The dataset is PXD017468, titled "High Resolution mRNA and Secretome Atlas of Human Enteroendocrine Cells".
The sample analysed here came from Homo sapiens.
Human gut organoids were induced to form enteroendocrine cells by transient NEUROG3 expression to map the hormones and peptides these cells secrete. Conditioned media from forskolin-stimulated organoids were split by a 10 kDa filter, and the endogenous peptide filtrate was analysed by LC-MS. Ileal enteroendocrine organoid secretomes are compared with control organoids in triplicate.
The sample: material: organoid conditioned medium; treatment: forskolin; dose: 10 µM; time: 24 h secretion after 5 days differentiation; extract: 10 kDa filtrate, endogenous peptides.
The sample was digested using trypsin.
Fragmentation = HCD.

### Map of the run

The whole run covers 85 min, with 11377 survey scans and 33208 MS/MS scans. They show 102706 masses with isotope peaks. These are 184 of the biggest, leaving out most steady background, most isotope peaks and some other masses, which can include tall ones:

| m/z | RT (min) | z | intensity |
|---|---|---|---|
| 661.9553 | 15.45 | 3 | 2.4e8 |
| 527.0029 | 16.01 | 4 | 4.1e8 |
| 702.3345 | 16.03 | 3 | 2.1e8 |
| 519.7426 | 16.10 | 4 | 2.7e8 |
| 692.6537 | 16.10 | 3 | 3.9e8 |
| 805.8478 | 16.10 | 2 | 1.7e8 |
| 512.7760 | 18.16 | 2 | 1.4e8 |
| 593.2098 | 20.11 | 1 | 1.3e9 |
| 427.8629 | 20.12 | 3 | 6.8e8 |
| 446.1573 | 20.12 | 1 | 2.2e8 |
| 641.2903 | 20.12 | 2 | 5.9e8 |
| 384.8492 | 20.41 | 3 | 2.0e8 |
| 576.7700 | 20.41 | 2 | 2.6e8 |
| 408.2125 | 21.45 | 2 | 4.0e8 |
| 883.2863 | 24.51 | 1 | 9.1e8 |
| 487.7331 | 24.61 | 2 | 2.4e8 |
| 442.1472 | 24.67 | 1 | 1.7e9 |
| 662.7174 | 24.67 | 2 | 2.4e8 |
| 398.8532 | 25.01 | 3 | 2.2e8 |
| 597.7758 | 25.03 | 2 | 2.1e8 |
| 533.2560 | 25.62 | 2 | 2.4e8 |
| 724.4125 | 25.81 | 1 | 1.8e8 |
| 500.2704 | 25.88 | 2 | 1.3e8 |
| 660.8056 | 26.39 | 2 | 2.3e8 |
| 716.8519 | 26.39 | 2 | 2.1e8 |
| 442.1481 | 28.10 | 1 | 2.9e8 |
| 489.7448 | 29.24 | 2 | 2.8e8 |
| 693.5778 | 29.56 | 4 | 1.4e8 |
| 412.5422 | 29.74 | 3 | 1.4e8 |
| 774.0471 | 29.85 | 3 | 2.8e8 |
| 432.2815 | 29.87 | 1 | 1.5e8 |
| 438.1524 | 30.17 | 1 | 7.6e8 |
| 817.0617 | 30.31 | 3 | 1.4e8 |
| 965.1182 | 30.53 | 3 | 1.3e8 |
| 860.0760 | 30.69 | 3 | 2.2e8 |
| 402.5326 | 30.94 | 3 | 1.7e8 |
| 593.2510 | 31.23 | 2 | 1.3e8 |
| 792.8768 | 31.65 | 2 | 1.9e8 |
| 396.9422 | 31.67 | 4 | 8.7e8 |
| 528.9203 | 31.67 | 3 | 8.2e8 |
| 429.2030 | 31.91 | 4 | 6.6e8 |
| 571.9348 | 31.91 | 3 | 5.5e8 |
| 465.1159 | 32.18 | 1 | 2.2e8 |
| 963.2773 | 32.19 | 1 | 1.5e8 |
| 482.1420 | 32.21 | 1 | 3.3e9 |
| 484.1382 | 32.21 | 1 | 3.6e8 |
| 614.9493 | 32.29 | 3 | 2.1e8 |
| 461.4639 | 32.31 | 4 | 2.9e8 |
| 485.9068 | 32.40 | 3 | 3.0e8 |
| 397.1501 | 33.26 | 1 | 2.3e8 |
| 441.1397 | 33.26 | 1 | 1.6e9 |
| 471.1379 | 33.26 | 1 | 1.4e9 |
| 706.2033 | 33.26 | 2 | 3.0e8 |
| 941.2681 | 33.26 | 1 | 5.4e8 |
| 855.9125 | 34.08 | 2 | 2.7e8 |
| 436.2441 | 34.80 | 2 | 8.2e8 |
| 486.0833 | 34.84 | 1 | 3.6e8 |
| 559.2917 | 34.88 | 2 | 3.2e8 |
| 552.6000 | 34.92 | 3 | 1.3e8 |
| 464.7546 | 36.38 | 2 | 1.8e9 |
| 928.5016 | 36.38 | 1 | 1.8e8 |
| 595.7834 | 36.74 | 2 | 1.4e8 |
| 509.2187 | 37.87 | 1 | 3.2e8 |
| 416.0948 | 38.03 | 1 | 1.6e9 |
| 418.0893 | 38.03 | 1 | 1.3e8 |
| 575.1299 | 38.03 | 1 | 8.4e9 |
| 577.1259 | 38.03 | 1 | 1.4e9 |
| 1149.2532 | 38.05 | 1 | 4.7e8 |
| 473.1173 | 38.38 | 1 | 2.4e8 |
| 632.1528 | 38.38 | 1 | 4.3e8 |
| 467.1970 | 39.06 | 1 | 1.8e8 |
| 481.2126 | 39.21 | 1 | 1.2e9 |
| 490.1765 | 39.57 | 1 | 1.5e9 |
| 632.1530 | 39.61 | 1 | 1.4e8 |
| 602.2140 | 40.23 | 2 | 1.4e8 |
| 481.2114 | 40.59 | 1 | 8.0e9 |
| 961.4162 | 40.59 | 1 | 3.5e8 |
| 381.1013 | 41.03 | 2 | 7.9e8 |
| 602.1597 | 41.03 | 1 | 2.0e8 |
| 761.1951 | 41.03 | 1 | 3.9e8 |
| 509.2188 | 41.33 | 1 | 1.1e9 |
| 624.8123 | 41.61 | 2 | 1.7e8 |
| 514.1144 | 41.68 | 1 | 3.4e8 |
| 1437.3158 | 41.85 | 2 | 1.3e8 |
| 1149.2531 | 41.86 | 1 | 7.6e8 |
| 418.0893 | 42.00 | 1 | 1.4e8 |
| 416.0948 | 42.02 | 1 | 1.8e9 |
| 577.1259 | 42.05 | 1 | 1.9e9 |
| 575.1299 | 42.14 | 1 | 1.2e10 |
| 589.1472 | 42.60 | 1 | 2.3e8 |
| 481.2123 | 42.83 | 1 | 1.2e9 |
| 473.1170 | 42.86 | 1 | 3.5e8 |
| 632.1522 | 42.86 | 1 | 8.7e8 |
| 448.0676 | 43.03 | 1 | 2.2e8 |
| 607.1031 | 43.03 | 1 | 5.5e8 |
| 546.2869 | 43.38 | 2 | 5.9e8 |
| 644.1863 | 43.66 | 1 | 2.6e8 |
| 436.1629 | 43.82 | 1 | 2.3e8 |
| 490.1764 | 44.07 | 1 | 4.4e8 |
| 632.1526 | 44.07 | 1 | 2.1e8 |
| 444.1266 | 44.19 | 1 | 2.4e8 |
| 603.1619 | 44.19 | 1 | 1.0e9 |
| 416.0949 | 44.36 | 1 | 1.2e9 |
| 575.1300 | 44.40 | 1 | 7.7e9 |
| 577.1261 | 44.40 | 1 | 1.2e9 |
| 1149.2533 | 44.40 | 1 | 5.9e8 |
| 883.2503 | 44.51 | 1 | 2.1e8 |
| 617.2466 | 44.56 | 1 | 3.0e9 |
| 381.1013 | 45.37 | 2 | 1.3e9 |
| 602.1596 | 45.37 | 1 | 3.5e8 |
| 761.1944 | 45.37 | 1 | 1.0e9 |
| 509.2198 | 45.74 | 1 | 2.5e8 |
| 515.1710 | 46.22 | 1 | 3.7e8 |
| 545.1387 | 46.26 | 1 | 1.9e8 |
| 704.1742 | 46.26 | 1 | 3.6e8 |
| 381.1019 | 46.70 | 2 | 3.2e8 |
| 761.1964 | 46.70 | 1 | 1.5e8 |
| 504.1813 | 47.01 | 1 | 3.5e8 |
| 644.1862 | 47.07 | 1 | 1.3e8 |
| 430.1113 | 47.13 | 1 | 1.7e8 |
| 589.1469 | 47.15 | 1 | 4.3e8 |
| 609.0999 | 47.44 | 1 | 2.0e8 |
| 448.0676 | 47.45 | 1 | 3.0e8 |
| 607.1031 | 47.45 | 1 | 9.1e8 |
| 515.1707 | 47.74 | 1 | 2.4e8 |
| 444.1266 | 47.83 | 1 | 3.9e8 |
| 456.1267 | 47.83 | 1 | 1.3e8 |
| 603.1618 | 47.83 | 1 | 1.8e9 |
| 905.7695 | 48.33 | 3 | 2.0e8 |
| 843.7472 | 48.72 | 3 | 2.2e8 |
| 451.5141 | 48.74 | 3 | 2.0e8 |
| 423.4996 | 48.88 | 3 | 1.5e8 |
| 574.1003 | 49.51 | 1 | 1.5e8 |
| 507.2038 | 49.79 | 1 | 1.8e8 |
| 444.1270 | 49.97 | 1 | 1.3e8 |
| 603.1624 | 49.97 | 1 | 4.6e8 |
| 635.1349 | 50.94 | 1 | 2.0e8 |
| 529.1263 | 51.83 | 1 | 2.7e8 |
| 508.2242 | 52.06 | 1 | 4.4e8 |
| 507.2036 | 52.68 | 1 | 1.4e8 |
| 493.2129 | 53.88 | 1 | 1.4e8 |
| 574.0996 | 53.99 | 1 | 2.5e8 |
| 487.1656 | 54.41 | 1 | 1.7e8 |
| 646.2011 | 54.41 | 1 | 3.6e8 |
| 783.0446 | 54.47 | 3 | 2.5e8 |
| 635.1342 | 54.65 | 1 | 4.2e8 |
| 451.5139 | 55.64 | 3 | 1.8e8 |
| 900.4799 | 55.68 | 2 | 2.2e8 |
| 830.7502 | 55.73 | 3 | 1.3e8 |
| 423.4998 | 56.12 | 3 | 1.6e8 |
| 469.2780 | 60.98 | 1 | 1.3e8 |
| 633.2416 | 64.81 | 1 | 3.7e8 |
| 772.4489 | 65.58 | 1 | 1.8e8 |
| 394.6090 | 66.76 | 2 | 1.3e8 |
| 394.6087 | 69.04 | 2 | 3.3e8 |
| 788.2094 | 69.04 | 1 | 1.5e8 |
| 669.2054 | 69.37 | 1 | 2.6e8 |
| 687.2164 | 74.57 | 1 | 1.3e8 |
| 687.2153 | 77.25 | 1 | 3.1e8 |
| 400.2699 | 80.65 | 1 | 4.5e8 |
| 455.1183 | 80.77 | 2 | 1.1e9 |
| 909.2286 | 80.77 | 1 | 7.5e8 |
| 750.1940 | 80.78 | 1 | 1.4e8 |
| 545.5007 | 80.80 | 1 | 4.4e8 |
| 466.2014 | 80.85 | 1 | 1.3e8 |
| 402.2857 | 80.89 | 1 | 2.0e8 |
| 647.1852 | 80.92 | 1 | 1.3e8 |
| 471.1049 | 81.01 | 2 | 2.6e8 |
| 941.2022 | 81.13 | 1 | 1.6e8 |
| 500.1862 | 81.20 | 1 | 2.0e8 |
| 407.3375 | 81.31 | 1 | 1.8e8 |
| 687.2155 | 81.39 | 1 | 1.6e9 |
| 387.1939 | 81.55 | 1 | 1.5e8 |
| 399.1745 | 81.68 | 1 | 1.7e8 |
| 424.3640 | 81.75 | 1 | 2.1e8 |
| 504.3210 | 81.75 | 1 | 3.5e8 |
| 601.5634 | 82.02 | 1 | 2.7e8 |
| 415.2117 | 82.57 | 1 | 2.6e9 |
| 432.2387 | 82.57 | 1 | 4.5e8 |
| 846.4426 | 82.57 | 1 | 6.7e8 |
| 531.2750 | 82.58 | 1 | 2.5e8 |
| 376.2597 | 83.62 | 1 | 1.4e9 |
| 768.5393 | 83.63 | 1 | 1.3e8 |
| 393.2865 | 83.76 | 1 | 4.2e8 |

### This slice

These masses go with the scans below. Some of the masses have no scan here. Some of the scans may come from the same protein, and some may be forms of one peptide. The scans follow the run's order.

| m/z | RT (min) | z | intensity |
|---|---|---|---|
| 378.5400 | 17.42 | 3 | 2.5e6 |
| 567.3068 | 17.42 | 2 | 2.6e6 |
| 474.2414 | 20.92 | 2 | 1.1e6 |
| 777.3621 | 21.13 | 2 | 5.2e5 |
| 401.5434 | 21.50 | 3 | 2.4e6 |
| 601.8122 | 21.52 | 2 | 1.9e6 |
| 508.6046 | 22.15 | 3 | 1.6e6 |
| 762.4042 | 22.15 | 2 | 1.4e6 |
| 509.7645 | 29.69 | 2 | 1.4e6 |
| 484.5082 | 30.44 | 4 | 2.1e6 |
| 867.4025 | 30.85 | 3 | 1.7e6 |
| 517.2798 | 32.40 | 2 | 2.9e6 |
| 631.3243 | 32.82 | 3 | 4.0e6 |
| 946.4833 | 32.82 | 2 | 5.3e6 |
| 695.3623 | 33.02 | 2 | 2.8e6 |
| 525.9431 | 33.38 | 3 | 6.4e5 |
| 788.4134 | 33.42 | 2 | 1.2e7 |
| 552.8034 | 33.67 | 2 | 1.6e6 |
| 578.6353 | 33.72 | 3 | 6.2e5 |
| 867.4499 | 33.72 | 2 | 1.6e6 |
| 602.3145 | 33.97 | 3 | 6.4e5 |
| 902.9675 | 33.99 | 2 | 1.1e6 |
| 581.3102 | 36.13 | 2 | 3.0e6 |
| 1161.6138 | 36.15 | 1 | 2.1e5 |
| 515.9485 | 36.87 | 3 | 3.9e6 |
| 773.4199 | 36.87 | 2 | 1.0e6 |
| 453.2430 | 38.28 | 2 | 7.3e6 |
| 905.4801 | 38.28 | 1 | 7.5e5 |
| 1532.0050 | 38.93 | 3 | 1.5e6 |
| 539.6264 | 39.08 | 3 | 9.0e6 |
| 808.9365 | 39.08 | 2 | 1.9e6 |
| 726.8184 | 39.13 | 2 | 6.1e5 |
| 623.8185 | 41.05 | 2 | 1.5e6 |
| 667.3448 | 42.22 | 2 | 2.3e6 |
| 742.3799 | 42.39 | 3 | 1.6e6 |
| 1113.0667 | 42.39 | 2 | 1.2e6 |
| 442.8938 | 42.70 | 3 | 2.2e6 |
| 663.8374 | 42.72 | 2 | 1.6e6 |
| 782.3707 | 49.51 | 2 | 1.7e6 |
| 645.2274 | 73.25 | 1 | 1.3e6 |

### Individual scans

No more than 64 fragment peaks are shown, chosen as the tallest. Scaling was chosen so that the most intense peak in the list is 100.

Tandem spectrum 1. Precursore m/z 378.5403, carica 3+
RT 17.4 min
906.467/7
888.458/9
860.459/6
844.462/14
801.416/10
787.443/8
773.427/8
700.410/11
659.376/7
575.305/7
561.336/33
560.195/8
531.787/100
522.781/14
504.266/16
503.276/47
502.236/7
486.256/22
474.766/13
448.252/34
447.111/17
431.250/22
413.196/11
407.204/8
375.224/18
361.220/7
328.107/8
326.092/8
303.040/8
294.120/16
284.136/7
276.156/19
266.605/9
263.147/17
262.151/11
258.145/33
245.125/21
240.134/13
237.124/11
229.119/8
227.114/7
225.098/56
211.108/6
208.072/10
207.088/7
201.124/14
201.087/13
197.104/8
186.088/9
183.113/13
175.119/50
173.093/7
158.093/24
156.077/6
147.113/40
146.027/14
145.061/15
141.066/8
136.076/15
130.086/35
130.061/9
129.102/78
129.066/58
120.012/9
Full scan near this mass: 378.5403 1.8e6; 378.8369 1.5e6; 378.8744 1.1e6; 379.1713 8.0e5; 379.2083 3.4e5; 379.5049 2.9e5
What each peak is: y1 +R at 175.119 | y2 +S at 262.151 | y3 +V at 361.220 | y4 +S at 448.252 | y5 +I at 561.336 | y8++ +GSR at 431.250 | y9++ +S at 474.766 | y10++ +G at 503.276 | y11++ +G at 531.787 | b2 +AG at 129.066 | b3 +G at 186.088 | y2-NH3 at 245.125 | y6-NH3 at 700.410 | y7-NH3 at 787.443 | y8-NH3 at 844.462 | y11-H2O++ at 522.781 | a3 at 158.093 | GS internal at 145.061 | IS-H2O internal at 183.113 | IS internal at 201.124
ID: AGGSGSRISVSR [99%]
Source protein: Keratin, type I cytoskeletal 18 (KRT18, P05783) (or a close relative)

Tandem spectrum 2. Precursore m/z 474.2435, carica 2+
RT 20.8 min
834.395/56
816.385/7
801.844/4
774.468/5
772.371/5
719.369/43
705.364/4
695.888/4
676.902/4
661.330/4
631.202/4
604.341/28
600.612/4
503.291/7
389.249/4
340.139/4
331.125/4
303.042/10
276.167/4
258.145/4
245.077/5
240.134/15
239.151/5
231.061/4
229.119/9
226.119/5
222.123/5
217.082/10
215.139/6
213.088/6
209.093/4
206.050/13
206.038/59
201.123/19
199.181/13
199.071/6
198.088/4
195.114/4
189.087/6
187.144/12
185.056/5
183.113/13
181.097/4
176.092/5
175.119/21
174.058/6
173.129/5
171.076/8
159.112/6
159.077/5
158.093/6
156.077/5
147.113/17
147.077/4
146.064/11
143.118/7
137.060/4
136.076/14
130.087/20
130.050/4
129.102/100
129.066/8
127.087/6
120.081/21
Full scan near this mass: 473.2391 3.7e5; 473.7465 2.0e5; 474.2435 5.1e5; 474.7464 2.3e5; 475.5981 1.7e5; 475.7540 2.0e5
What each peak is: y1 +R at 175.119 | y2 +T at 276.167 | y3 +I at 389.249 | y4 +N at 503.291 | y5 +T at 604.341 | y6 +D at 719.369 | y7 +D at 834.395 | b2 +ID at 229.119 | y1-NH3 at 158.093 | y7-H2O at 816.385 | a2 at 201.123 | DTN internal at 331.125
ID: IDDTNITR [99%]
Source protein: Keratin, type I cytoskeletal 18 (KRT18, P05783) (or a close relative)

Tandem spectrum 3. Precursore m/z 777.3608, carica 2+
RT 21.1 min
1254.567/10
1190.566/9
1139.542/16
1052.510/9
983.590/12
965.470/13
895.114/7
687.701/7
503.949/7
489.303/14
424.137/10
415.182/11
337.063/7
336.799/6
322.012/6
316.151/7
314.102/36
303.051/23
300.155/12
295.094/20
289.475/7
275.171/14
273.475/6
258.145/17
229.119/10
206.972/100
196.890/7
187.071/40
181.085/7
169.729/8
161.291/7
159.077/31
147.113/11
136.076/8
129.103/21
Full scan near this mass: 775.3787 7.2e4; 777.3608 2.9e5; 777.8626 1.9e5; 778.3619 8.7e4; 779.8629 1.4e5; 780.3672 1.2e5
What each peak is: y1 +K at 147.113 | y2 +Q at 275.171 | y4 +TI at 489.303 | y8 at 965.470 | y9 +S at 1052.510 | y10 +S at 1139.542 | y11 +D at 1254.567 | b2 +DA at 187.071 | b3 +L at 300.155 | b4 +D at 415.182 | y1-H2O at 129.103 | y2-NH3 at 258.145 | y11-CH4SO at 1190.566 | a2 at 159.077 | LDS internal at 316.151
ID: DALDSSNSM[Oxidation]QTIQK [99%]
Source protein: Keratin, type I cytoskeletal 18 (KRT18, P05783) (or a close relative)

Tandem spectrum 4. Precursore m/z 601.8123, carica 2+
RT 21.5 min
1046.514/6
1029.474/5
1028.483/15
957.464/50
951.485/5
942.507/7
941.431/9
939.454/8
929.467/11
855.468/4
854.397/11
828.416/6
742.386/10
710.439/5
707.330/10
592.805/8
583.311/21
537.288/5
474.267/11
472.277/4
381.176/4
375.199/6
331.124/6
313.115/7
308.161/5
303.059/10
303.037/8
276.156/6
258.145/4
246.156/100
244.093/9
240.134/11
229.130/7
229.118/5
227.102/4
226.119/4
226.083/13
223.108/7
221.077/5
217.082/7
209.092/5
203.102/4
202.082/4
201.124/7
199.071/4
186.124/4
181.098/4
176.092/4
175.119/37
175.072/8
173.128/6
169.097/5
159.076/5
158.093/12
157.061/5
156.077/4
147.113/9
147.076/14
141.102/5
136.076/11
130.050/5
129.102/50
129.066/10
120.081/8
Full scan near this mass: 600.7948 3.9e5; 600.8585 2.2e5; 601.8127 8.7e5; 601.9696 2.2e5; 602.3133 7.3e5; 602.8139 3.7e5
What each peak is: y1 +R at 175.119 | y2 +A at 246.156 | y3 +E at 375.199 | y4 +V at 474.267 | y9++ at 537.288 | b2 +EN at 244.093 | b3 +S at 331.124 | b7 at 828.416 | b8 +E at 957.464 | y1-NH3 at 158.093 | y2-NH3 at 229.130 | y6-NH3 at 742.386 | y7-NH3 at 855.468 | y8-NH3 at 942.507 | b2-H2O at 226.083 | b3-H2O at 313.115 | b8-H2O at 939.454 | a8 at 929.467 | prec-H2O++ at 592.805 | SL-CO internal at 173.128 | SL internal at 201.124 | NS internal at 202.082 | EV internal at 229.118
ID: ENSLREVEAR [99%]
Source protein: Keratin, type I cytoskeletal 18 (KRT18, P05783) (or a close relative)

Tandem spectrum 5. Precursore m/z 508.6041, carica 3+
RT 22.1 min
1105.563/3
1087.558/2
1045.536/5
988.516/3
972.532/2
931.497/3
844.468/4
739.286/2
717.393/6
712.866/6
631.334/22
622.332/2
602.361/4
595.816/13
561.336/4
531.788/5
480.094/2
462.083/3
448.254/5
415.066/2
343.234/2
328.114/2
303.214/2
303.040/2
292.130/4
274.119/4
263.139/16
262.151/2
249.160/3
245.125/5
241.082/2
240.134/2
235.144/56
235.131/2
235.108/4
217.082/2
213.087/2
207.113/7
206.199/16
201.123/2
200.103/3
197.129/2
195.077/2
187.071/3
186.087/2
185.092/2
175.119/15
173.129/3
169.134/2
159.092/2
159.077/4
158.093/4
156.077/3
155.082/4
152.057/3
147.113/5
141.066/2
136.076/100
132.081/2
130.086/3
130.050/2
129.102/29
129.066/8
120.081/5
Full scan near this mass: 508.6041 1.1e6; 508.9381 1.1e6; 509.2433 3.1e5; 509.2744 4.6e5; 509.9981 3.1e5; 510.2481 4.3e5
Relative to scan 1, the neutral mass is about 390.19 Da heavier. Shared peaks include scan 1's y1, y2, y4, y5 and y11++.
What each peak is: y1 +R at 175.119 | y2 +S at 262.151 | y4 +SV at 448.254 | y5 +I at 561.336 | y11++ at 531.788 | y13++ +GA at 595.816 | y14++ +A at 631.334 | y15++ +Y at 712.866 | b2 +VY at 263.139 | y1-NH3 at 158.093 | y8-NH3 at 844.468 | y9-NH3 at 931.497 | y10-NH3 at 988.516 | y11-NH3 at 1045.536 | y14-H2O++ at 622.332 | a2 at 235.144 | AG internal at 129.066 | IS-CO internal at 173.129 | GAG internal at 186.087 | AGA internal at 200.103 | IS internal at 201.123 | YA-CO internal at 207.113 | YA internal at 235.108 | YAG internal at 292.130 | immonium Y at 136.076
ID: VYAGAGGSGSRISVSR [99%]
Source protein: Keratin, type I cytoskeletal 18 (KRT18, P05783) (or a close relative)

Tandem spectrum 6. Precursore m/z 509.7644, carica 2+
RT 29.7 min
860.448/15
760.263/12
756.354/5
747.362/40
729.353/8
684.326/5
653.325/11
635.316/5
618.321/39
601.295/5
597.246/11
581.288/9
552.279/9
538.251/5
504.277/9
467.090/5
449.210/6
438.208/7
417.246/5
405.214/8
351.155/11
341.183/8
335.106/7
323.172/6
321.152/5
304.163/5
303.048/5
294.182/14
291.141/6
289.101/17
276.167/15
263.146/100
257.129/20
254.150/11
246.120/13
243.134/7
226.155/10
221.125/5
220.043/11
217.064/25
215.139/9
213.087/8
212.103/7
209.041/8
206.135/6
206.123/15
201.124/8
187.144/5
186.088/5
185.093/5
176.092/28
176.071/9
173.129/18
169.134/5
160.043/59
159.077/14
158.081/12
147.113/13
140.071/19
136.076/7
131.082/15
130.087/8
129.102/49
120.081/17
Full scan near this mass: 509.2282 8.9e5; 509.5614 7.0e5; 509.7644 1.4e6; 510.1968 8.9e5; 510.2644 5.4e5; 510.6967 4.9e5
What each peak is: y2 +RE at 304.163 | y3 +L at 417.246 | y4 +S at 504.277 | y5 +N at 618.321 | y6 +E at 747.362 | y7 +L at 860.448 | b2 +AS at 159.077 | y5-NH3 at 601.295 | y6-H2O at 729.353 | b3-H2O at 254.150 | a2 at 131.082
ID: ASLENSLRE [99%]
Source protein: Keratin, type I cytoskeletal 18 (KRT18, P05783) (or a close relative)

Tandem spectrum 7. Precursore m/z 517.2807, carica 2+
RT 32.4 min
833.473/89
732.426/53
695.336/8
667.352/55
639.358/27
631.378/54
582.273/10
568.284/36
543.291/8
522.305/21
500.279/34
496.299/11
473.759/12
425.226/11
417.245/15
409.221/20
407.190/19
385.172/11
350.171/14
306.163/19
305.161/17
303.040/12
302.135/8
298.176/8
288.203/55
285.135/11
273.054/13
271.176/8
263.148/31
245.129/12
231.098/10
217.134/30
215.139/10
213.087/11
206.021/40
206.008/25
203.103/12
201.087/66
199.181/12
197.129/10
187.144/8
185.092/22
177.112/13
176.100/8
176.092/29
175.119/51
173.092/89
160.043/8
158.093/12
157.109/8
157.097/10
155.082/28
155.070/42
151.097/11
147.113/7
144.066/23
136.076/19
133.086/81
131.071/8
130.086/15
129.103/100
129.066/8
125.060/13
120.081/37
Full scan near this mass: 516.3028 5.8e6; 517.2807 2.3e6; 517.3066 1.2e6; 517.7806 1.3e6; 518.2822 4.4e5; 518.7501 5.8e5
What each peak is: y1 +R at 175.119 | y2 +L at 288.203 | y3 +E at 417.245 | y5 +LT at 631.378 | y6 +T at 732.426 | y7 +T at 833.473 | b2 +AE at 201.087 | b3 +T at 302.135 | y1-H2O at 157.109 | y1-NH3 at 158.093 | y2-NH3 at 271.176 | y4-H2O at 500.279 | b4-H2O at 385.172 | a2 at 173.092
ID: AETTLTELR [99%]
Source protein: Keratin, type I cytoskeletal 18 (KRT18, P05783) (or a close relative)

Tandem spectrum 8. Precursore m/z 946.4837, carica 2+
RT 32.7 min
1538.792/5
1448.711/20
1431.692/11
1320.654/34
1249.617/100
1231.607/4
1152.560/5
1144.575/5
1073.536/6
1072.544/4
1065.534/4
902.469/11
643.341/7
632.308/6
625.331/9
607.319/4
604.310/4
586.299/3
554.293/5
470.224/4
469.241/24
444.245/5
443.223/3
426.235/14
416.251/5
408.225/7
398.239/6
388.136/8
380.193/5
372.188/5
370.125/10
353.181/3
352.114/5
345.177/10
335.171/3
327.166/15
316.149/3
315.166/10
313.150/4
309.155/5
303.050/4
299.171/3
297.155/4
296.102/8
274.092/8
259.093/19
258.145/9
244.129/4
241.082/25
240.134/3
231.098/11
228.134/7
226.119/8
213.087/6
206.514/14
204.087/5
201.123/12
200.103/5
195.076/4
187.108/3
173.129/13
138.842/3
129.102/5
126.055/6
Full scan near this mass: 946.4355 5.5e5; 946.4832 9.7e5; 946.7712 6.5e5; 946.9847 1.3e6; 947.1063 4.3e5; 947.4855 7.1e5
What each peak is: y10 at 902.469 | y11 +Y at 1065.534 | y12 +S at 1152.560 | y13 +P at 1249.617 | y14 +A at 1320.654 | y15 +Q at 1448.711 | b2 +SL at 201.123 | b3 +G at 258.145 | b4 +S at 345.177 | b5 +V at 444.245 | b7 +QA at 643.341 | y10-NH3++ at 443.223 | y13-H2O at 1231.607 | y15-NH3 at 1431.692 | b3-H2O at 240.134 | b4-H2O at 327.166 | b5-H2O at 426.235 | b6-H2O at 554.293 | b7-H2O at 625.331 | a2 at 173.129 | a5 at 416.251 | SV internal at 187.108 | QA internal at 200.103 | GSV-H2O internal at 226.119 | VQ internal at 228.134 | GSV internal at 244.129 | QAP internal at 297.155 | VQA internal at 299.171 | SVQ internal at 315.166 | GSVQ internal at 372.188
ID: SLGSVQAPSYGARPVSSAAS [90%]
Source protein: Keratin, type I cytoskeletal 18 (KRT18, P05783) (or a close relative)

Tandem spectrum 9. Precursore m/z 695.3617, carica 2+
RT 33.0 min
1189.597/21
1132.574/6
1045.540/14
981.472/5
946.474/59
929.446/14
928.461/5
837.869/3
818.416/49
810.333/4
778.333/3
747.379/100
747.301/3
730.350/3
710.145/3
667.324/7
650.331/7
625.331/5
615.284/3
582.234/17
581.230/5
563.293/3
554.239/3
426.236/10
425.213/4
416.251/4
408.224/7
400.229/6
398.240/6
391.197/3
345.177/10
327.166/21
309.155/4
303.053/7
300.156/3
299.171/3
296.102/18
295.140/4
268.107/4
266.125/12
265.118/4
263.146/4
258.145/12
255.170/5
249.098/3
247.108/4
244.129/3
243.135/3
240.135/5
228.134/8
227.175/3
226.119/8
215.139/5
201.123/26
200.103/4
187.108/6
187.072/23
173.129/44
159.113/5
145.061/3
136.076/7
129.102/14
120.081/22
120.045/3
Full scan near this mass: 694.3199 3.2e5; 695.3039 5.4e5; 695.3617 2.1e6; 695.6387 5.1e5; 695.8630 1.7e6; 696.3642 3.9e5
Compared with scan 8, this peptide measures about 502.24 Da lighter. Shared peaks include scan 8's b2, b3 and b4. Shifted by that mass: that scan's y10 to 400.229 (y4 here), y11 to 563.293 (y5 here), y12 to 650.331 (y6 here), y13 to 747.379 (y7 here), y14 to 818.416 (y8 here).
What each peak is: y4 at 400.229 | y5 +Y at 563.293 | y6 +S at 650.331 | y7 +P at 747.379 | y8 +A at 818.416 | y9 +Q at 946.474 | y10 +V at 1045.540 | y11 +S at 1132.574 | y12 +G at 1189.597 | b2 +SL at 201.123 | b3 +G at 258.145 | b4 +S at 345.177 | y7-NH3 at 730.350 | y9-H2O at 928.461 | y9-NH3 at 929.446 | b3-H2O at 240.135 | b4-H2O at 327.166 | b5-H2O at 426.236 | b7-H2O at 625.331 | a2 at 173.129 | GS internal at 145.061 | SV-CO internal at 159.113 | SV internal at 187.108 | QA internal at 200.103 | GSV-H2O internal at 226.119 | VQ internal at 228.134 | GSV internal at 244.129 | VQA internal at 299.171 | immonium Y at 136.076
ID: SLGSVQAPSYGARP [99%]
Source protein: Keratin, type I cytoskeletal 18 (KRT18, P05783) (or a close relative)

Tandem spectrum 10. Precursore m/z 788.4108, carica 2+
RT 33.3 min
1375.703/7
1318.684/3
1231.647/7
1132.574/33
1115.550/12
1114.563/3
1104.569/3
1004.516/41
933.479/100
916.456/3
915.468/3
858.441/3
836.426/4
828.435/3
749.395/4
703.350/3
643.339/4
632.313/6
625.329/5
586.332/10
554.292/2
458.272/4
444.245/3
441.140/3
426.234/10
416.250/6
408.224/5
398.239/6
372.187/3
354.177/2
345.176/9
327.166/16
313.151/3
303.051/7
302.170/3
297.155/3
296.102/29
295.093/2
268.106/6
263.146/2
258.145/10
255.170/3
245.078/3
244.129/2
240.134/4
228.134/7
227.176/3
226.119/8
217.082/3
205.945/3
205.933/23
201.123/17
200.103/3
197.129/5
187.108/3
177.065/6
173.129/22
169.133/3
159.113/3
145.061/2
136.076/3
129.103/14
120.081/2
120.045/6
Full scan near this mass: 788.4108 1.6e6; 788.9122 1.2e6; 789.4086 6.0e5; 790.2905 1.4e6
Compared with scan 9, the neutral mass is about 186.10 Da heavier. Shared peaks include that scan's b2, b3 and b4. Shifted by that mass: that scan's y4 to 586.332 (y6 here), y5 to 749.395 (y7 here), y6 to 836.426 (y8 here), y7 to 933.479 (y9 here), y8 to 1004.516 (y10 here).
What each peak is: y3 +PVS at 302.170 | y4 +R at 458.272 | y6 +GA at 586.332 | y7 +Y at 749.395 | y8 +S at 836.426 | y9 +P at 933.479 | y10 +A at 1004.516 | y11 +Q at 1132.574 | y12 +V at 1231.647 | y13 +S at 1318.684 | y14 +G at 1375.703 | b2 +SL at 201.123 | b3 +G at 258.145 | b4 +S at 345.176 | b5 +V at 444.245 | b7 +QA at 643.339 | y2-H2O at 187.108 | y9-H2O at 915.468 | y9-NH3 at 916.456 | y11-H2O at 1114.563 | y11-NH3 at 1115.550 | b3-H2O at 240.134 | b4-H2O at 327.166 | b5-H2O at 426.234 | b6-H2O at 554.292 | b7-H2O at 625.329 | a2 at 173.129 | a5 at 416.250 | GS internal at 145.061 | PV-CO internal at 169.133 | PV internal at 197.129 | QA internal at 200.103 | GSV-H2O internal at 226.119 | VQ internal at 228.134 | GSV internal at 244.129 | QAP internal at 297.155 | GSVQ internal at 372.187 | PSYGAR internal at 632.313 | immonium Y at 136.076
ID: SLGSVQAPSYGARPVS [99%]
Source protein: Keratin, type I cytoskeletal 18 (KRT18, P05783) (or a close relative)

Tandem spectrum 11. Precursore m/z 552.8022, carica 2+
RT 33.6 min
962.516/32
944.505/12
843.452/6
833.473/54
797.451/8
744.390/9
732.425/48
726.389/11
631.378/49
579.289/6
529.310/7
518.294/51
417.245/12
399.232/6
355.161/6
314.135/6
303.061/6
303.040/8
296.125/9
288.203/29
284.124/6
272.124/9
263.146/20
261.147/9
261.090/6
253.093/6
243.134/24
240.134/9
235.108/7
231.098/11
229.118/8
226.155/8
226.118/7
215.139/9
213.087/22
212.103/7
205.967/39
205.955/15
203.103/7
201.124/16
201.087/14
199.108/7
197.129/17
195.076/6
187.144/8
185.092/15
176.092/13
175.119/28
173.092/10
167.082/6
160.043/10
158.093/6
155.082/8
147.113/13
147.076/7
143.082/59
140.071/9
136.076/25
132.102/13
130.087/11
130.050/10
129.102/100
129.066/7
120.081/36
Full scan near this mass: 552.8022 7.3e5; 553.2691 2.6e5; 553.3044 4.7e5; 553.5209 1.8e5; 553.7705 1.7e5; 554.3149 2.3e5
Relative to scan 7, the neutral mass is about 71.04 Da heavier. Shared peaks include scan 7's y1, y2, y3, y5, y6 and y7. Shifted by that mass: scan 7's b2 to 272.124 (b3 here).
What each peak is: y1 +R at 175.119 | y2 +L at 288.203 | y3 +E at 417.245 | y4 +T at 518.294 | y5 +L at 631.378 | y6 +T at 732.425 | y7 +T at 833.473 | y8 +E at 962.516 | b2 +AA at 143.082 | b3 +E at 272.124 | y1-NH3 at 158.093 | y3-H2O at 399.232 | y8-H2O at 944.505 | b4-H2O at 355.161
ID: AAETTLTELR [99%]
Source protein: Keratin, type I cytoskeletal 18 (KRT18, P05783) (or a close relative)

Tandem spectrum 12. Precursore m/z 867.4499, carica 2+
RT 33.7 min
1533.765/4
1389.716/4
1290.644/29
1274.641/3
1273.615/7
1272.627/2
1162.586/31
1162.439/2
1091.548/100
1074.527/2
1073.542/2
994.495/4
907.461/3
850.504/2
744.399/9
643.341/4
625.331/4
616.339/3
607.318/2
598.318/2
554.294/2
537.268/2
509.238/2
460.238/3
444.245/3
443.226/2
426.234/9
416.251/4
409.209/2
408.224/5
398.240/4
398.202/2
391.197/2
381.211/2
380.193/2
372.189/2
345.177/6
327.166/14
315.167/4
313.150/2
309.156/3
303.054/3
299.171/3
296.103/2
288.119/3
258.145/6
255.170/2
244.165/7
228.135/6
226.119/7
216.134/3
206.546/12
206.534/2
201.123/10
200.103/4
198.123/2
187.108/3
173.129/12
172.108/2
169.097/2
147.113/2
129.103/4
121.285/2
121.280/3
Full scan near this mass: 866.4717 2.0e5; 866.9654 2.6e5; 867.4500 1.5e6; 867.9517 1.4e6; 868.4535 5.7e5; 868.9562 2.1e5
Relative to scan 8, this peptide measures about 158.07 Da lighter. Recurring here: that scan's b2, b3, b4, b5 and b7. Moved by the same mass: scan 8's y10 to 744.399 (y8 here), y11 to 907.461 (y9 here), y12 to 994.495 (y10 here), y13 to 1091.548 (y11 here), y14 to 1162.586 (y12 here).
What each peak is: y5 at 460.238 | y6 +R at 616.339 | y8 +GA at 744.399 | y9 +Y at 907.461 | y10 +S at 994.495 | y11 +P at 1091.548 | y12 +A at 1162.586 | y13 +Q at 1290.644 | y14 +V at 1389.716 | y16 +GS at 1533.765 | b2 +SL at 201.123 | b3 +G at 258.145 | b4 +S at 345.177 | b5 +V at 444.245 | b7 +QA at 643.341 | b13 at 1274.641 | y11-H2O at 1073.542 | y11-NH3 at 1074.527 | y11-H2O++ at 537.268 | y13-H2O at 1272.627 | y13-NH3 at 1273.615 | b4-H2O at 327.166 | b5-H2O at 426.234 | b6-H2O at 554.294 | b7-H2O at 625.331 | a2 at 173.129 | a5 at 416.251 | AP internal at 169.097 | QA-CO internal at 172.108 | SV internal at 187.108 | QA internal at 200.103 | VQ internal at 228.135 | VQA internal at 299.171 | SVQ internal at 315.167 | GSVQ internal at 372.189
ID: SLGSVQAPSYGARPVSSA [99%]
Source protein: Keratin, type I cytoskeletal 18 (KRT18, P05783) (or a close relative)

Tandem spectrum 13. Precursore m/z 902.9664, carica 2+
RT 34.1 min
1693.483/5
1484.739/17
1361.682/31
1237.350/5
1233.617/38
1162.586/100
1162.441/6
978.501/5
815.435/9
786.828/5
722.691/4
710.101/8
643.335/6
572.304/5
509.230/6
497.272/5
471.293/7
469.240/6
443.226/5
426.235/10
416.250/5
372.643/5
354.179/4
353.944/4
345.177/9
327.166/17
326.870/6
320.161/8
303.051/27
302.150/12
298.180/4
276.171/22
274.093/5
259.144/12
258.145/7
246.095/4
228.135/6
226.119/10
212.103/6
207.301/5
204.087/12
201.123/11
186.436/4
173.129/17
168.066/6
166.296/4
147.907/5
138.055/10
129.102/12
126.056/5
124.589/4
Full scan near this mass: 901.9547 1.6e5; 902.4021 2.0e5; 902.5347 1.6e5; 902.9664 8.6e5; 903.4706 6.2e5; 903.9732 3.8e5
Compared with scan 12, this peptide measures about 71.03 Da heavier. The peaks in common include scan 12's b2, b3, b4 and b7. Moved by the same mass: scan 12's y8 to 815.435 (y9 here), y9 to 978.501 (y10 here), y11 to 1162.586 (y12 here), y12 to 1233.617 (y13 here), y13 to 1361.682 (y14 here).
What each peak is: y9 at 815.435 | y10 +Y at 978.501 | y12 +PS at 1162.586 | y13 +A at 1233.617 | y14 +Q at 1361.682 | b2 +SL at 201.123 | b3 +G at 258.145 | b4 +S at 345.177 | b6 +VQ at 572.304 | b7 +A at 643.335 | b4-H2O at 327.166 | b5-H2O at 426.235 | a2 at 173.129 | VQ internal at 228.135
ID: SLGSVQAPSYGARPVSSAA [90%]
Source protein: Keratin, type I cytoskeletal 18 (KRT18, P05783) (or a close relative)

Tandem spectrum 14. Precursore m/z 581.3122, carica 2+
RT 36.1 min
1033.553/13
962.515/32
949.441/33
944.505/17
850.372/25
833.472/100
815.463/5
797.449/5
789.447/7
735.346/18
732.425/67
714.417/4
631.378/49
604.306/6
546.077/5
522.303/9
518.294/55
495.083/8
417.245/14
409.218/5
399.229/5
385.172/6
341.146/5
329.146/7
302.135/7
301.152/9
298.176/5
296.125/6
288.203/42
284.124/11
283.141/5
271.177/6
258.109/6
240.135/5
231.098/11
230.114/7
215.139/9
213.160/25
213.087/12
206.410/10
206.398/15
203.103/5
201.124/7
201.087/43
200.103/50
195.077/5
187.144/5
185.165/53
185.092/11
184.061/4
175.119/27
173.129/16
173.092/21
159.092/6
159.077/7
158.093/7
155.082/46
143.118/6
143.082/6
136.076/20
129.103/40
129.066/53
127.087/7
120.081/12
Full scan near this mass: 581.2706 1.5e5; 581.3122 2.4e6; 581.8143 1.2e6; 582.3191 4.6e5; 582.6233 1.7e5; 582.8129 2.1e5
Compared with scan 11, this peptide measures about 57.02 Da heavier. Recurring here: scan 11's y1, y2, y3, y4, y5, y6, y7 and y8. Moved by the same mass: scan 11's b2 to 200.103 (b3 here), b3 to 329.146 (b4 here).
What each peak is: y1 +R at 175.119 | y2 +L at 288.203 | y3 +E at 417.245 | y4 +T at 518.294 | y5 +L at 631.378 | y6 +T at 732.425 | y7 +T at 833.472 | y8 +E at 962.515 | y9 +A at 1033.553 | b2 +GA at 129.066 | b3 +A at 200.103 | b4 +E at 329.146 | y1-NH3 at 158.093 | y2-NH3 at 271.177 | y6-H2O at 714.417 | y7-H2O at 815.463 | y8-H2O at 944.505 | a4 at 301.152 | AA internal at 143.082 | AE-CO internal at 173.092 | TT-H2O internal at 185.092 | TL-CO internal at 187.144 | AE internal at 201.087 | TT internal at 203.103 | ET-H2O internal at 213.087 | TL internal at 215.139 | ET internal at 231.098 | AET-H2O internal at 284.124 | AET internal at 302.135
ID: GAAETTLTELR [99%]
Source protein: Keratin, type I cytoskeletal 18 (KRT18, P05783) (or a close relative)

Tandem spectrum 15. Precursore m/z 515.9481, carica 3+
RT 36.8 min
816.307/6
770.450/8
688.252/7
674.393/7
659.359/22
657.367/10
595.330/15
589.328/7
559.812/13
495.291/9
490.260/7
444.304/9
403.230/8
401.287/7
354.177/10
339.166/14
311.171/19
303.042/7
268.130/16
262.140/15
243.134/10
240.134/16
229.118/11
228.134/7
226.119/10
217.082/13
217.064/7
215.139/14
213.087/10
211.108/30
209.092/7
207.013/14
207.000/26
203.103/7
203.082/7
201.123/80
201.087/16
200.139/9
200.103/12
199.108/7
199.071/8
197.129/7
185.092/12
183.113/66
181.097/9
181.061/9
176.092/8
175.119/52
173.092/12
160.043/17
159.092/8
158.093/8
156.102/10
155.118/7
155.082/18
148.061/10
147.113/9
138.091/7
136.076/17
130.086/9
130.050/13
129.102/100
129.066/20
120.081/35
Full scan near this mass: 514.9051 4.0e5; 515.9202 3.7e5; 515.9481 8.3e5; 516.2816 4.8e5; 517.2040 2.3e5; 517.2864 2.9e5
What each peak is: y1 +R at 175.119 | y3 +LR at 444.304 | y5 +TE at 674.393 | y8++ +TTL at 495.291 | y9++ +E at 559.812 | y10++ +A at 595.330 | y12++ +GA at 659.359 | b2 +EV at 229.118 | y1-NH3 at 158.093 | y5-NH3 at 657.367 | y6-NH3 at 770.450 | b2-H2O at 211.108 | b3-H2O at 268.130 | b4-H2O at 339.166 | a2 at 201.123 | GAA internal at 200.103 | VGA internal at 228.134
ID: EVGAAETTLTELRR [99%]
Source protein: Keratin, type I cytoskeletal 18 (KRT18, P05783) (or a close relative)

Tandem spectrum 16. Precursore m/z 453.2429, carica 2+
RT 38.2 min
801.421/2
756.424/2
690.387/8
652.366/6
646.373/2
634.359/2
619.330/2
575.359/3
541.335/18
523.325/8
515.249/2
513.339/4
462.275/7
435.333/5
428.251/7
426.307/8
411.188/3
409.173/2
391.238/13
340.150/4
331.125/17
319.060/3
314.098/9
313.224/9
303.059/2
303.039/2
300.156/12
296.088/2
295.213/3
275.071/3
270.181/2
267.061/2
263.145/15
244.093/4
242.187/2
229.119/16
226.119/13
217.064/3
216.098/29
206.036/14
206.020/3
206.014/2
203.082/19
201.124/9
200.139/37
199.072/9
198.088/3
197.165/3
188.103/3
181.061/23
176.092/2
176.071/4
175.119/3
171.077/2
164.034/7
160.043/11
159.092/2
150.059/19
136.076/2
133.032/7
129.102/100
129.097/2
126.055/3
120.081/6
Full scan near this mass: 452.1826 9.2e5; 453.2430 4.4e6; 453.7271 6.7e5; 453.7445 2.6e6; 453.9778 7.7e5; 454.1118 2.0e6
What each peak is: y1 +M at 150.059 | y2 +I at 263.145 | y3 +K at 391.238 | y4 +A at 462.275 | y5 +L at 575.359 | y6 +D at 690.387 | b2 +SQ at 216.098 | b3 +D at 331.125 | b5 +LA at 515.249 | b7 +KI at 756.424 | y7-NH3 at 801.421 | b2-H2O at 198.088 | b2-NH3 at 199.072 | b3-NH3 at 314.098 | a2 at 188.103 | DLA internal at 300.156 | LAK internal at 313.224 | LAKI internal at 426.307 | DLAK internal at 428.251
ID: SQDLAKIM [99%]
Source protein: Keratin, type I cytoskeletal 18 (KRT18, P05783) (or a close relative)

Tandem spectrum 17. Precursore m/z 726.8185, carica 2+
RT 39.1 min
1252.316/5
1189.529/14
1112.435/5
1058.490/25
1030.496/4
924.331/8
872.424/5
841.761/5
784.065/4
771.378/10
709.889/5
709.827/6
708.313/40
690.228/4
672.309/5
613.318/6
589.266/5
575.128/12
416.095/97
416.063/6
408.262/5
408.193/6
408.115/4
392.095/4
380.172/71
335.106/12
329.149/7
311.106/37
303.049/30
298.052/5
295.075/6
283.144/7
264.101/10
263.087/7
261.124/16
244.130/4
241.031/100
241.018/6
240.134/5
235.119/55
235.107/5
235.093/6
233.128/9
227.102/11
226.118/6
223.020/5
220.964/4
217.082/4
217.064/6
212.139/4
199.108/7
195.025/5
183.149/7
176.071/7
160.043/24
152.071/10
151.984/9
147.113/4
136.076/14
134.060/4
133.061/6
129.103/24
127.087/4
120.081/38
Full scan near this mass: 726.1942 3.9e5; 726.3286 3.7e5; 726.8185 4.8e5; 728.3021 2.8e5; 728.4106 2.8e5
What each peak is: y2 +GG at 133.061 | y3 +M at 264.101 | b3 +SGV at 244.130 | b6 +YQH at 672.309 | b7 +V at 771.378 | b8 +T at 872.424 | b10 +GE at 1058.490 | b11 +M at 1189.529 | b3-H2O at 226.118 | a10 at 1030.496 | immonium Y at 136.076
ID: SGVYQHVTGEMMGG [90%]
Source protein: Cathepsin B (CTSB, P07858)

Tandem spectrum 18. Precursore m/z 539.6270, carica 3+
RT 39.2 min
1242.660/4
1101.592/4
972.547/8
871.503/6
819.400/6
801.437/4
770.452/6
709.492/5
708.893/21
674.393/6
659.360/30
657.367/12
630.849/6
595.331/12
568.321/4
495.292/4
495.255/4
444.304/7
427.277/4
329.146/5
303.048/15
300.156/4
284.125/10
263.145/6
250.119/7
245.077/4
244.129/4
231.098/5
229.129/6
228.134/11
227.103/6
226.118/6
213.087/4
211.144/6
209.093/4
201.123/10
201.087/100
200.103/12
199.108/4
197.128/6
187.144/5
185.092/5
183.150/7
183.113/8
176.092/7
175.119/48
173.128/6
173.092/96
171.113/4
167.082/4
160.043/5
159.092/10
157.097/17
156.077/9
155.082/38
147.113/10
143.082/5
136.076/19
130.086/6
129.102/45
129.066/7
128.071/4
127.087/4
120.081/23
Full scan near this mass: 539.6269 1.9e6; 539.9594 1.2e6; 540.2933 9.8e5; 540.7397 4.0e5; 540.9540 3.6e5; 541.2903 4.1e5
Compared with scan 15, the neutral mass is about 71.04 Da heavier. Shared peaks include scan 15's y1, y3, y5, y8++, y10++ and y12++. Moved by the same mass: scan 15's b2 to 300.156 (b3 here).
What each peak is: y1 +R at 175.119 | y3 +LR at 444.304 | y5 +TE at 674.393 | y8++ +TTL at 495.292 | y10++ +AE at 595.331 | y11++ +A at 630.849 | y12++ +G at 659.360 | y13++ +V at 708.893 | b2 +AE at 201.087 | b3 +V at 300.156 | y3-NH3 at 427.277 | y5-NH3 at 657.367 | y6-NH3 at 770.452 | y7-NH3 at 871.503 | y8-NH3 at 972.547 | y9-NH3 at 1101.592 | a2 at 173.092 | GA internal at 129.066 | VG-CO internal at 129.102 | AA internal at 143.082 | VG internal at 157.097 | GAA internal at 200.103 | ET-H2O internal at 213.087 | VGA internal at 228.134 | ET internal at 231.098 | GAAE internal at 329.146
ID: AEVGAAETTLTELRR [99%]
Source protein: Keratin, type I cytoskeletal 18 (KRT18, P05783) (or a close relative)

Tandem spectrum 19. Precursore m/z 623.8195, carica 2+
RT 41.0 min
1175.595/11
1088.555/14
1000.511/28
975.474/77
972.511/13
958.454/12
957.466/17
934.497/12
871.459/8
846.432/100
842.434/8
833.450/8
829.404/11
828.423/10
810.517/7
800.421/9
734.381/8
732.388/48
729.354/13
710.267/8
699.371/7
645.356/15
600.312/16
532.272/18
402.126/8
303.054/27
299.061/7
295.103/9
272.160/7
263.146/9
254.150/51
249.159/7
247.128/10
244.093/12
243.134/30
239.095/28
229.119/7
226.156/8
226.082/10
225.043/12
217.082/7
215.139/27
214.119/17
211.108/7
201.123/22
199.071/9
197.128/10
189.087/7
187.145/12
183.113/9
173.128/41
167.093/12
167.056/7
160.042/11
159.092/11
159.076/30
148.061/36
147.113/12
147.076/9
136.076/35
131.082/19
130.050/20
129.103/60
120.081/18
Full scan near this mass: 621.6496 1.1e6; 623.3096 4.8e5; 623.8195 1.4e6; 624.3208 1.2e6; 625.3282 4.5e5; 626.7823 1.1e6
Compared with scan 6, the neutral mass is about 228.11 Da heavier. Shared peaks include that scan's b2. Moved by the same mass: scan 6's y2 to 532.272 (y4 here), y3 to 645.356 (y5 here), y4 to 732.388 (y6 here), y5 to 846.432 (y7 here), y6 to 975.474 (y8 here).
What each peak is: y1 +E at 148.061 | y2 +V at 247.128 | y4 +RE at 532.272 | y5 +L at 645.356 | y6 +S at 732.388 | y7 +N at 846.432 | y8 +E at 975.474 | y9 +L at 1088.555 | y10 +S at 1175.595 | b2 +AS at 159.076 | b3 +L at 272.160 | b8 at 871.459 | b9 +E at 1000.511 | y1-H2O at 130.050 | y2-H2O at 229.119 | y7-H2O at 828.423 | y7-NH3 at 829.404 | y8-H2O at 957.466 | y8-NH3 at 958.454 | b3-H2O at 254.150 | a2 at 131.082 | a9 at 972.511 | SL-CO internal at 173.128 | SL-H2O internal at 183.113 | SL internal at 201.123 | LE-CO internal at 215.139 | EN-H2O internal at 226.082 | LE internal at 243.134 | EN internal at 244.093
ID: ASLENSLREVE [99%]
Source protein: Keratin, type I cytoskeletal 18 (KRT18, P05783) (or a close relative)

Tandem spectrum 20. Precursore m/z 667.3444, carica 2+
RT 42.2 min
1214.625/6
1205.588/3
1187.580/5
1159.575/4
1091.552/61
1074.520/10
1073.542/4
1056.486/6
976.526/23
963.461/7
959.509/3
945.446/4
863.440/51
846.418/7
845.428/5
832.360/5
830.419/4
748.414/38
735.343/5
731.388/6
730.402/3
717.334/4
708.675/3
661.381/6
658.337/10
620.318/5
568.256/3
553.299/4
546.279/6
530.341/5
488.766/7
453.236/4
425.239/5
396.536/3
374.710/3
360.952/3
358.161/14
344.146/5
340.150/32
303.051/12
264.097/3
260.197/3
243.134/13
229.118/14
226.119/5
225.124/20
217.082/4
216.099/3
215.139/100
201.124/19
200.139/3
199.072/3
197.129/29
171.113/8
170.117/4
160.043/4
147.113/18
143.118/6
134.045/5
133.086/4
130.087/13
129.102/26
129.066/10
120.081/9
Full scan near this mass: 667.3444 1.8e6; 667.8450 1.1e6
What each peak is: y1 +K at 147.113 | y2 +L at 260.197 | y4 +RN at 530.341 | y5 +M at 661.381 | y6 +S at 748.414 | y6++ at 374.710 | y7 +D at 863.440 | y8 +L at 976.526 | y8++ at 488.766 | y9 +D at 1091.552 | y9++ at 546.279 | b2 +EI at 243.134 | b3 +D at 358.161 | b10 at 1187.580 | y1-H2O at 129.102 | y1-NH3 at 130.087 | y6-H2O at 730.402 | y6-NH3 at 731.388 | y7-H2O at 845.428 | y7-NH3 at 846.418 | y9-H2O at 1073.542 | y9-NH3 at 1074.520 | b2-H2O at 225.124 | b3-H2O at 340.150 | b4-H2O at 453.236 | b5-H2O at 568.256 | b9-H2O at 1056.486 | a2 at 215.139 | a10 at 1159.575 | prec-H2O++ at 658.337 | ID-CO internal at 201.124 | ID internal at 229.118 | DLD internal at 344.146
ID: EIDLDSMRNLK [99%]
Source protein: Keratin, type I cytoskeletal 18 (KRT18, P05783) (or a close relative)

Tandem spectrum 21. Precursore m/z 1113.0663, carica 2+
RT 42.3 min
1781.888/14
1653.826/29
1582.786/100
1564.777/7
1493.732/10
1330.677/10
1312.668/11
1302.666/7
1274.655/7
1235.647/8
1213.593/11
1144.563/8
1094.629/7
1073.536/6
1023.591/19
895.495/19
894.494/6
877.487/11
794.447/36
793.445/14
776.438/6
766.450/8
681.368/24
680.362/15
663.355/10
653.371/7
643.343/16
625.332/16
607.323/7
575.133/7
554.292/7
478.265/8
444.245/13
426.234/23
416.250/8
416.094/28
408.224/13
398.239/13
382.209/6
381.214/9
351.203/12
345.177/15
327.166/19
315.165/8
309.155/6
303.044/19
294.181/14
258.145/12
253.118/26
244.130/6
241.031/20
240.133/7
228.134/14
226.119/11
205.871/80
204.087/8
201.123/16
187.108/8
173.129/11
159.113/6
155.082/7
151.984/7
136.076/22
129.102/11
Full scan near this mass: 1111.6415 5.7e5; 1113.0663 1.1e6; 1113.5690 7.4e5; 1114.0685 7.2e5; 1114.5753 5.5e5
Against scan 8, this peptide measures about 333.17 Da heavier. Shared peaks include that scan's b2, b3, b4, b5 and b7. Shifted by that mass: scan 8's y10 to 1235.647 (y13 here), y13 to 1582.786 (y16 here), y14 to 1653.826 (y17 here), y15 to 1781.888 (y18 here).
What each peak is: y2 +YA at 253.118 | y11++ at 554.292 | y13 +GA at 1235.647 | y16 +PSY at 1582.786 | y17 +A at 1653.826 | y18 +Q at 1781.888 | b2 +SL at 201.123 | b3 +G at 258.145 | b4 +S at 345.177 | b5 +V at 444.245 | b7 +QA at 643.343 | b13 at 1274.655 | y16-H2O at 1564.777 | b3-H2O at 240.133 | b4-H2O at 327.166 | b5-H2O at 426.234 | b7-H2O at 625.332 | a2 at 173.129 | a5 at 416.250 | GSV-H2O internal at 226.119 | GSV internal at 244.130 | SVQ internal at 315.165 | immonium Y at 136.076
ID: SLGSVQAPSYGARPVSSAASVYA [90%]
Source protein: Keratin, type I cytoskeletal 18 (KRT18, P05783) (or a close relative)

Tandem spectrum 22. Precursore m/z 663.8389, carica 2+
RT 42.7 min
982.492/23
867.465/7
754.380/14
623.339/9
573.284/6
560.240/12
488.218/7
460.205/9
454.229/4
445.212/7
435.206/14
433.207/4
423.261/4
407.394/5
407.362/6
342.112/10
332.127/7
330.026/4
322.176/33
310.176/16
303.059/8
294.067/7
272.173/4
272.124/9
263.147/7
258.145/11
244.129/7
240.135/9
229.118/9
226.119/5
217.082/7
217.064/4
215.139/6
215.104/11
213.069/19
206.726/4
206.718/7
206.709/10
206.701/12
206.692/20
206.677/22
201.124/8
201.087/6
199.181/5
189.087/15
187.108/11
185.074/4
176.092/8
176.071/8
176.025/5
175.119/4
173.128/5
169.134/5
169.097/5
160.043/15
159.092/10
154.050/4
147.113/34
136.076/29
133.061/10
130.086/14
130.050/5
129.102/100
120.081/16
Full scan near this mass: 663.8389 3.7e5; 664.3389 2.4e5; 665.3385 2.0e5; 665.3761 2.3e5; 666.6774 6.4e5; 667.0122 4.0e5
What each peak is: y1 +K at 147.113 | y2 +Y at 310.176 | y3 +I at 423.261 | y5 +AE at 623.339 | y6 +M at 754.380 | y7 +I at 867.465 | y8 +D at 982.492 | b2 +SE at 217.082 | b4 +KD at 460.205 | b5 +I at 573.284 | y1-H2O at 129.102 | y1-NH3 at 130.086 | a2 at 189.087 | MAE internal at 332.127 | IMAE internal at 445.212 | immonium Y at 136.076
ID: SEKDIMAEIYK [99%]
Source protein: Cathepsin B (CTSB, P07858)

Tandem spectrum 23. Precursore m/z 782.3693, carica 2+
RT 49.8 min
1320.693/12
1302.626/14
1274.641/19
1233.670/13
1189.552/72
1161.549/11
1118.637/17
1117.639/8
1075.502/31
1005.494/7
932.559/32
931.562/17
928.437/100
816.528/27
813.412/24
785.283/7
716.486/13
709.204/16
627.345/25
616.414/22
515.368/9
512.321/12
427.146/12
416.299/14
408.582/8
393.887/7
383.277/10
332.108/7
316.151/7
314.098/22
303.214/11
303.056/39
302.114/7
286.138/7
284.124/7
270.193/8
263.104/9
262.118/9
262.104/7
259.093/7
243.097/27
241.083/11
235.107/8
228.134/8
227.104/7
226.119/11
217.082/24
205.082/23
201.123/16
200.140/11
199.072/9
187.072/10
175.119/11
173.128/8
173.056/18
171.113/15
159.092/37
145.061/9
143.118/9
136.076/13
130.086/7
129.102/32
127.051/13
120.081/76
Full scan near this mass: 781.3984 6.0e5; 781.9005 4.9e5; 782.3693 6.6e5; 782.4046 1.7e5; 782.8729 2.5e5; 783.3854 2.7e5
What each peak is: y2 +DA at 205.082 | y3 +G at 262.104 | b2 +RL at 270.193 | b3 +L at 383.277 | b4 +E at 512.321 | b5 +D at 627.345 | b7 +GE at 813.412 | b8 +D at 928.437 | b9 +F at 1075.502 | b10 +N at 1189.552 | b11 +L at 1302.626 | y2-H2O at 187.072 | a10 at 1161.549 | a11 at 1274.641 | LGD internal at 286.138 | immonium F at 120.081
ID: RLLEDGEDFNLGDA [99%]
Source protein: Keratin, type I cytoskeletal 18 (KRT18, P05783) (or a close relative)

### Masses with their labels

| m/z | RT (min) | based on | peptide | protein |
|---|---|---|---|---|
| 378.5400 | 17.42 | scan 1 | AGGSGSRISVSR | KRT18 (or a close relative) |
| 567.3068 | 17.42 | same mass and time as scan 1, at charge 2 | AGGSGSRISVSR | KRT18 (or a close relative) |
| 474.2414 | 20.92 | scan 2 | IDDTNITR | KRT18 (or a close relative) |
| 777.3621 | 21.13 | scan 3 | DALDSSNSM[Oxidation]QTIQK | KRT18 (or a close relative) |
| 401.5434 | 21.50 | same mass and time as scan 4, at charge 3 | ENSLREVEAR | KRT18 (or a close relative) |
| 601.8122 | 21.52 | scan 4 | ENSLREVEAR | KRT18 (or a close relative) |
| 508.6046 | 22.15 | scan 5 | VYAGAGGSGSRISVSR | KRT18 (or a close relative) |
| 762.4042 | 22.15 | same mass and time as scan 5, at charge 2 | VYAGAGGSGSRISVSR | KRT18 (or a close relative) |
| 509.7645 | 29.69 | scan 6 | ASLENSLRE | KRT18 (or a close relative) |
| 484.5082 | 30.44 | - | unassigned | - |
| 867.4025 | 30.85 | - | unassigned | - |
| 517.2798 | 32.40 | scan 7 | AETTLTELR | KRT18 (or a close relative) |
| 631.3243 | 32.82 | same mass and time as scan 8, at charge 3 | SLGSVQAPSYGARPVSSAAS | KRT18 (or a close relative) |
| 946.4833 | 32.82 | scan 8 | SLGSVQAPSYGARPVSSAAS | KRT18 (or a close relative) |
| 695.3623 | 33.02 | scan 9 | SLGSVQAPSYGARP | KRT18 (or a close relative) |
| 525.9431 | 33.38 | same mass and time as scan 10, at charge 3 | SLGSVQAPSYGARPVS | KRT18 (or a close relative) |
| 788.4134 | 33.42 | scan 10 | SLGSVQAPSYGARPVS | KRT18 (or a close relative) |
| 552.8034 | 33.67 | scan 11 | AAETTLTELR | KRT18 (or a close relative) |
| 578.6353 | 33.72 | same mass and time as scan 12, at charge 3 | SLGSVQAPSYGARPVSSA | KRT18 (or a close relative) |
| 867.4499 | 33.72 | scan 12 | SLGSVQAPSYGARPVSSA | KRT18 (or a close relative) |
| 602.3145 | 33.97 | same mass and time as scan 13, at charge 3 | SLGSVQAPSYGARPVSSAA | KRT18 (or a close relative) |
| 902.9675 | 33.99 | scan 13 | SLGSVQAPSYGARPVSSAA | KRT18 (or a close relative) |
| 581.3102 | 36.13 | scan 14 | GAAETTLTELR | KRT18 (or a close relative) |
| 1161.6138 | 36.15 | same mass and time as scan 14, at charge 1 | GAAETTLTELR | KRT18 (or a close relative) |
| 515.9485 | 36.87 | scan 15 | EVGAAETTLTELRR | KRT18 (or a close relative) |
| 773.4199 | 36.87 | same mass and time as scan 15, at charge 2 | EVGAAETTLTELRR | KRT18 (or a close relative) |
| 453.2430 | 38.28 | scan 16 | SQDLAKIM | KRT18 (or a close relative) |
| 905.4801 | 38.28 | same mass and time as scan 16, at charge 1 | SQDLAKIM | KRT18 (or a close relative) |
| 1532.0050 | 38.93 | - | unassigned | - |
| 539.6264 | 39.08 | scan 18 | AEVGAAETTLTELRR | KRT18 (or a close relative) |
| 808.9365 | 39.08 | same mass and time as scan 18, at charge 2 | AEVGAAETTLTELRR | KRT18 (or a close relative) |
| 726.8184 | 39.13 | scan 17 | SGVYQHVTGEMMGG | CTSB |
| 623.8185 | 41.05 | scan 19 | ASLENSLREVE | KRT18 (or a close relative) |
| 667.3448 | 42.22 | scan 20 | EIDLDSMRNLK | KRT18 (or a close relative) |
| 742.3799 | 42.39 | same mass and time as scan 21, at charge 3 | SLGSVQAPSYGARPVSSAASVYA | KRT18 (or a close relative) |
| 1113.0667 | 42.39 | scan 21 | SLGSVQAPSYGARPVSSAASVYA | KRT18 (or a close relative) |
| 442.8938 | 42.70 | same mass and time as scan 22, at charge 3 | SEKDIMAEIYK | CTSB |
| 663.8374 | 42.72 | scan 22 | SEKDIMAEIYK | CTSB |
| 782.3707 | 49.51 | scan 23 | RLLEDGEDFNLGDA | KRT18 (or a close relative) |
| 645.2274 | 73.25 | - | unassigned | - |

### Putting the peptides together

- Scans 1, 2, 3, 4, 5, 6, 7, 8, 9, 10, 11, 12, 13, 14, 15, 16, 18, 19, 20, 21 and 23: 21 peptides of Keratin, type I cytoskeletal 18 (KRT18, P05783). These scans cover residues 15-50, 189-196, 242-249, 287-301, 307-330 and 382-407 of its 430 residues.
- Scans 17 and 22: 2 peptides of Cathepsin B (CTSB, P07858). These scans cover residues 235-245 and 264-277 of its 339 residues.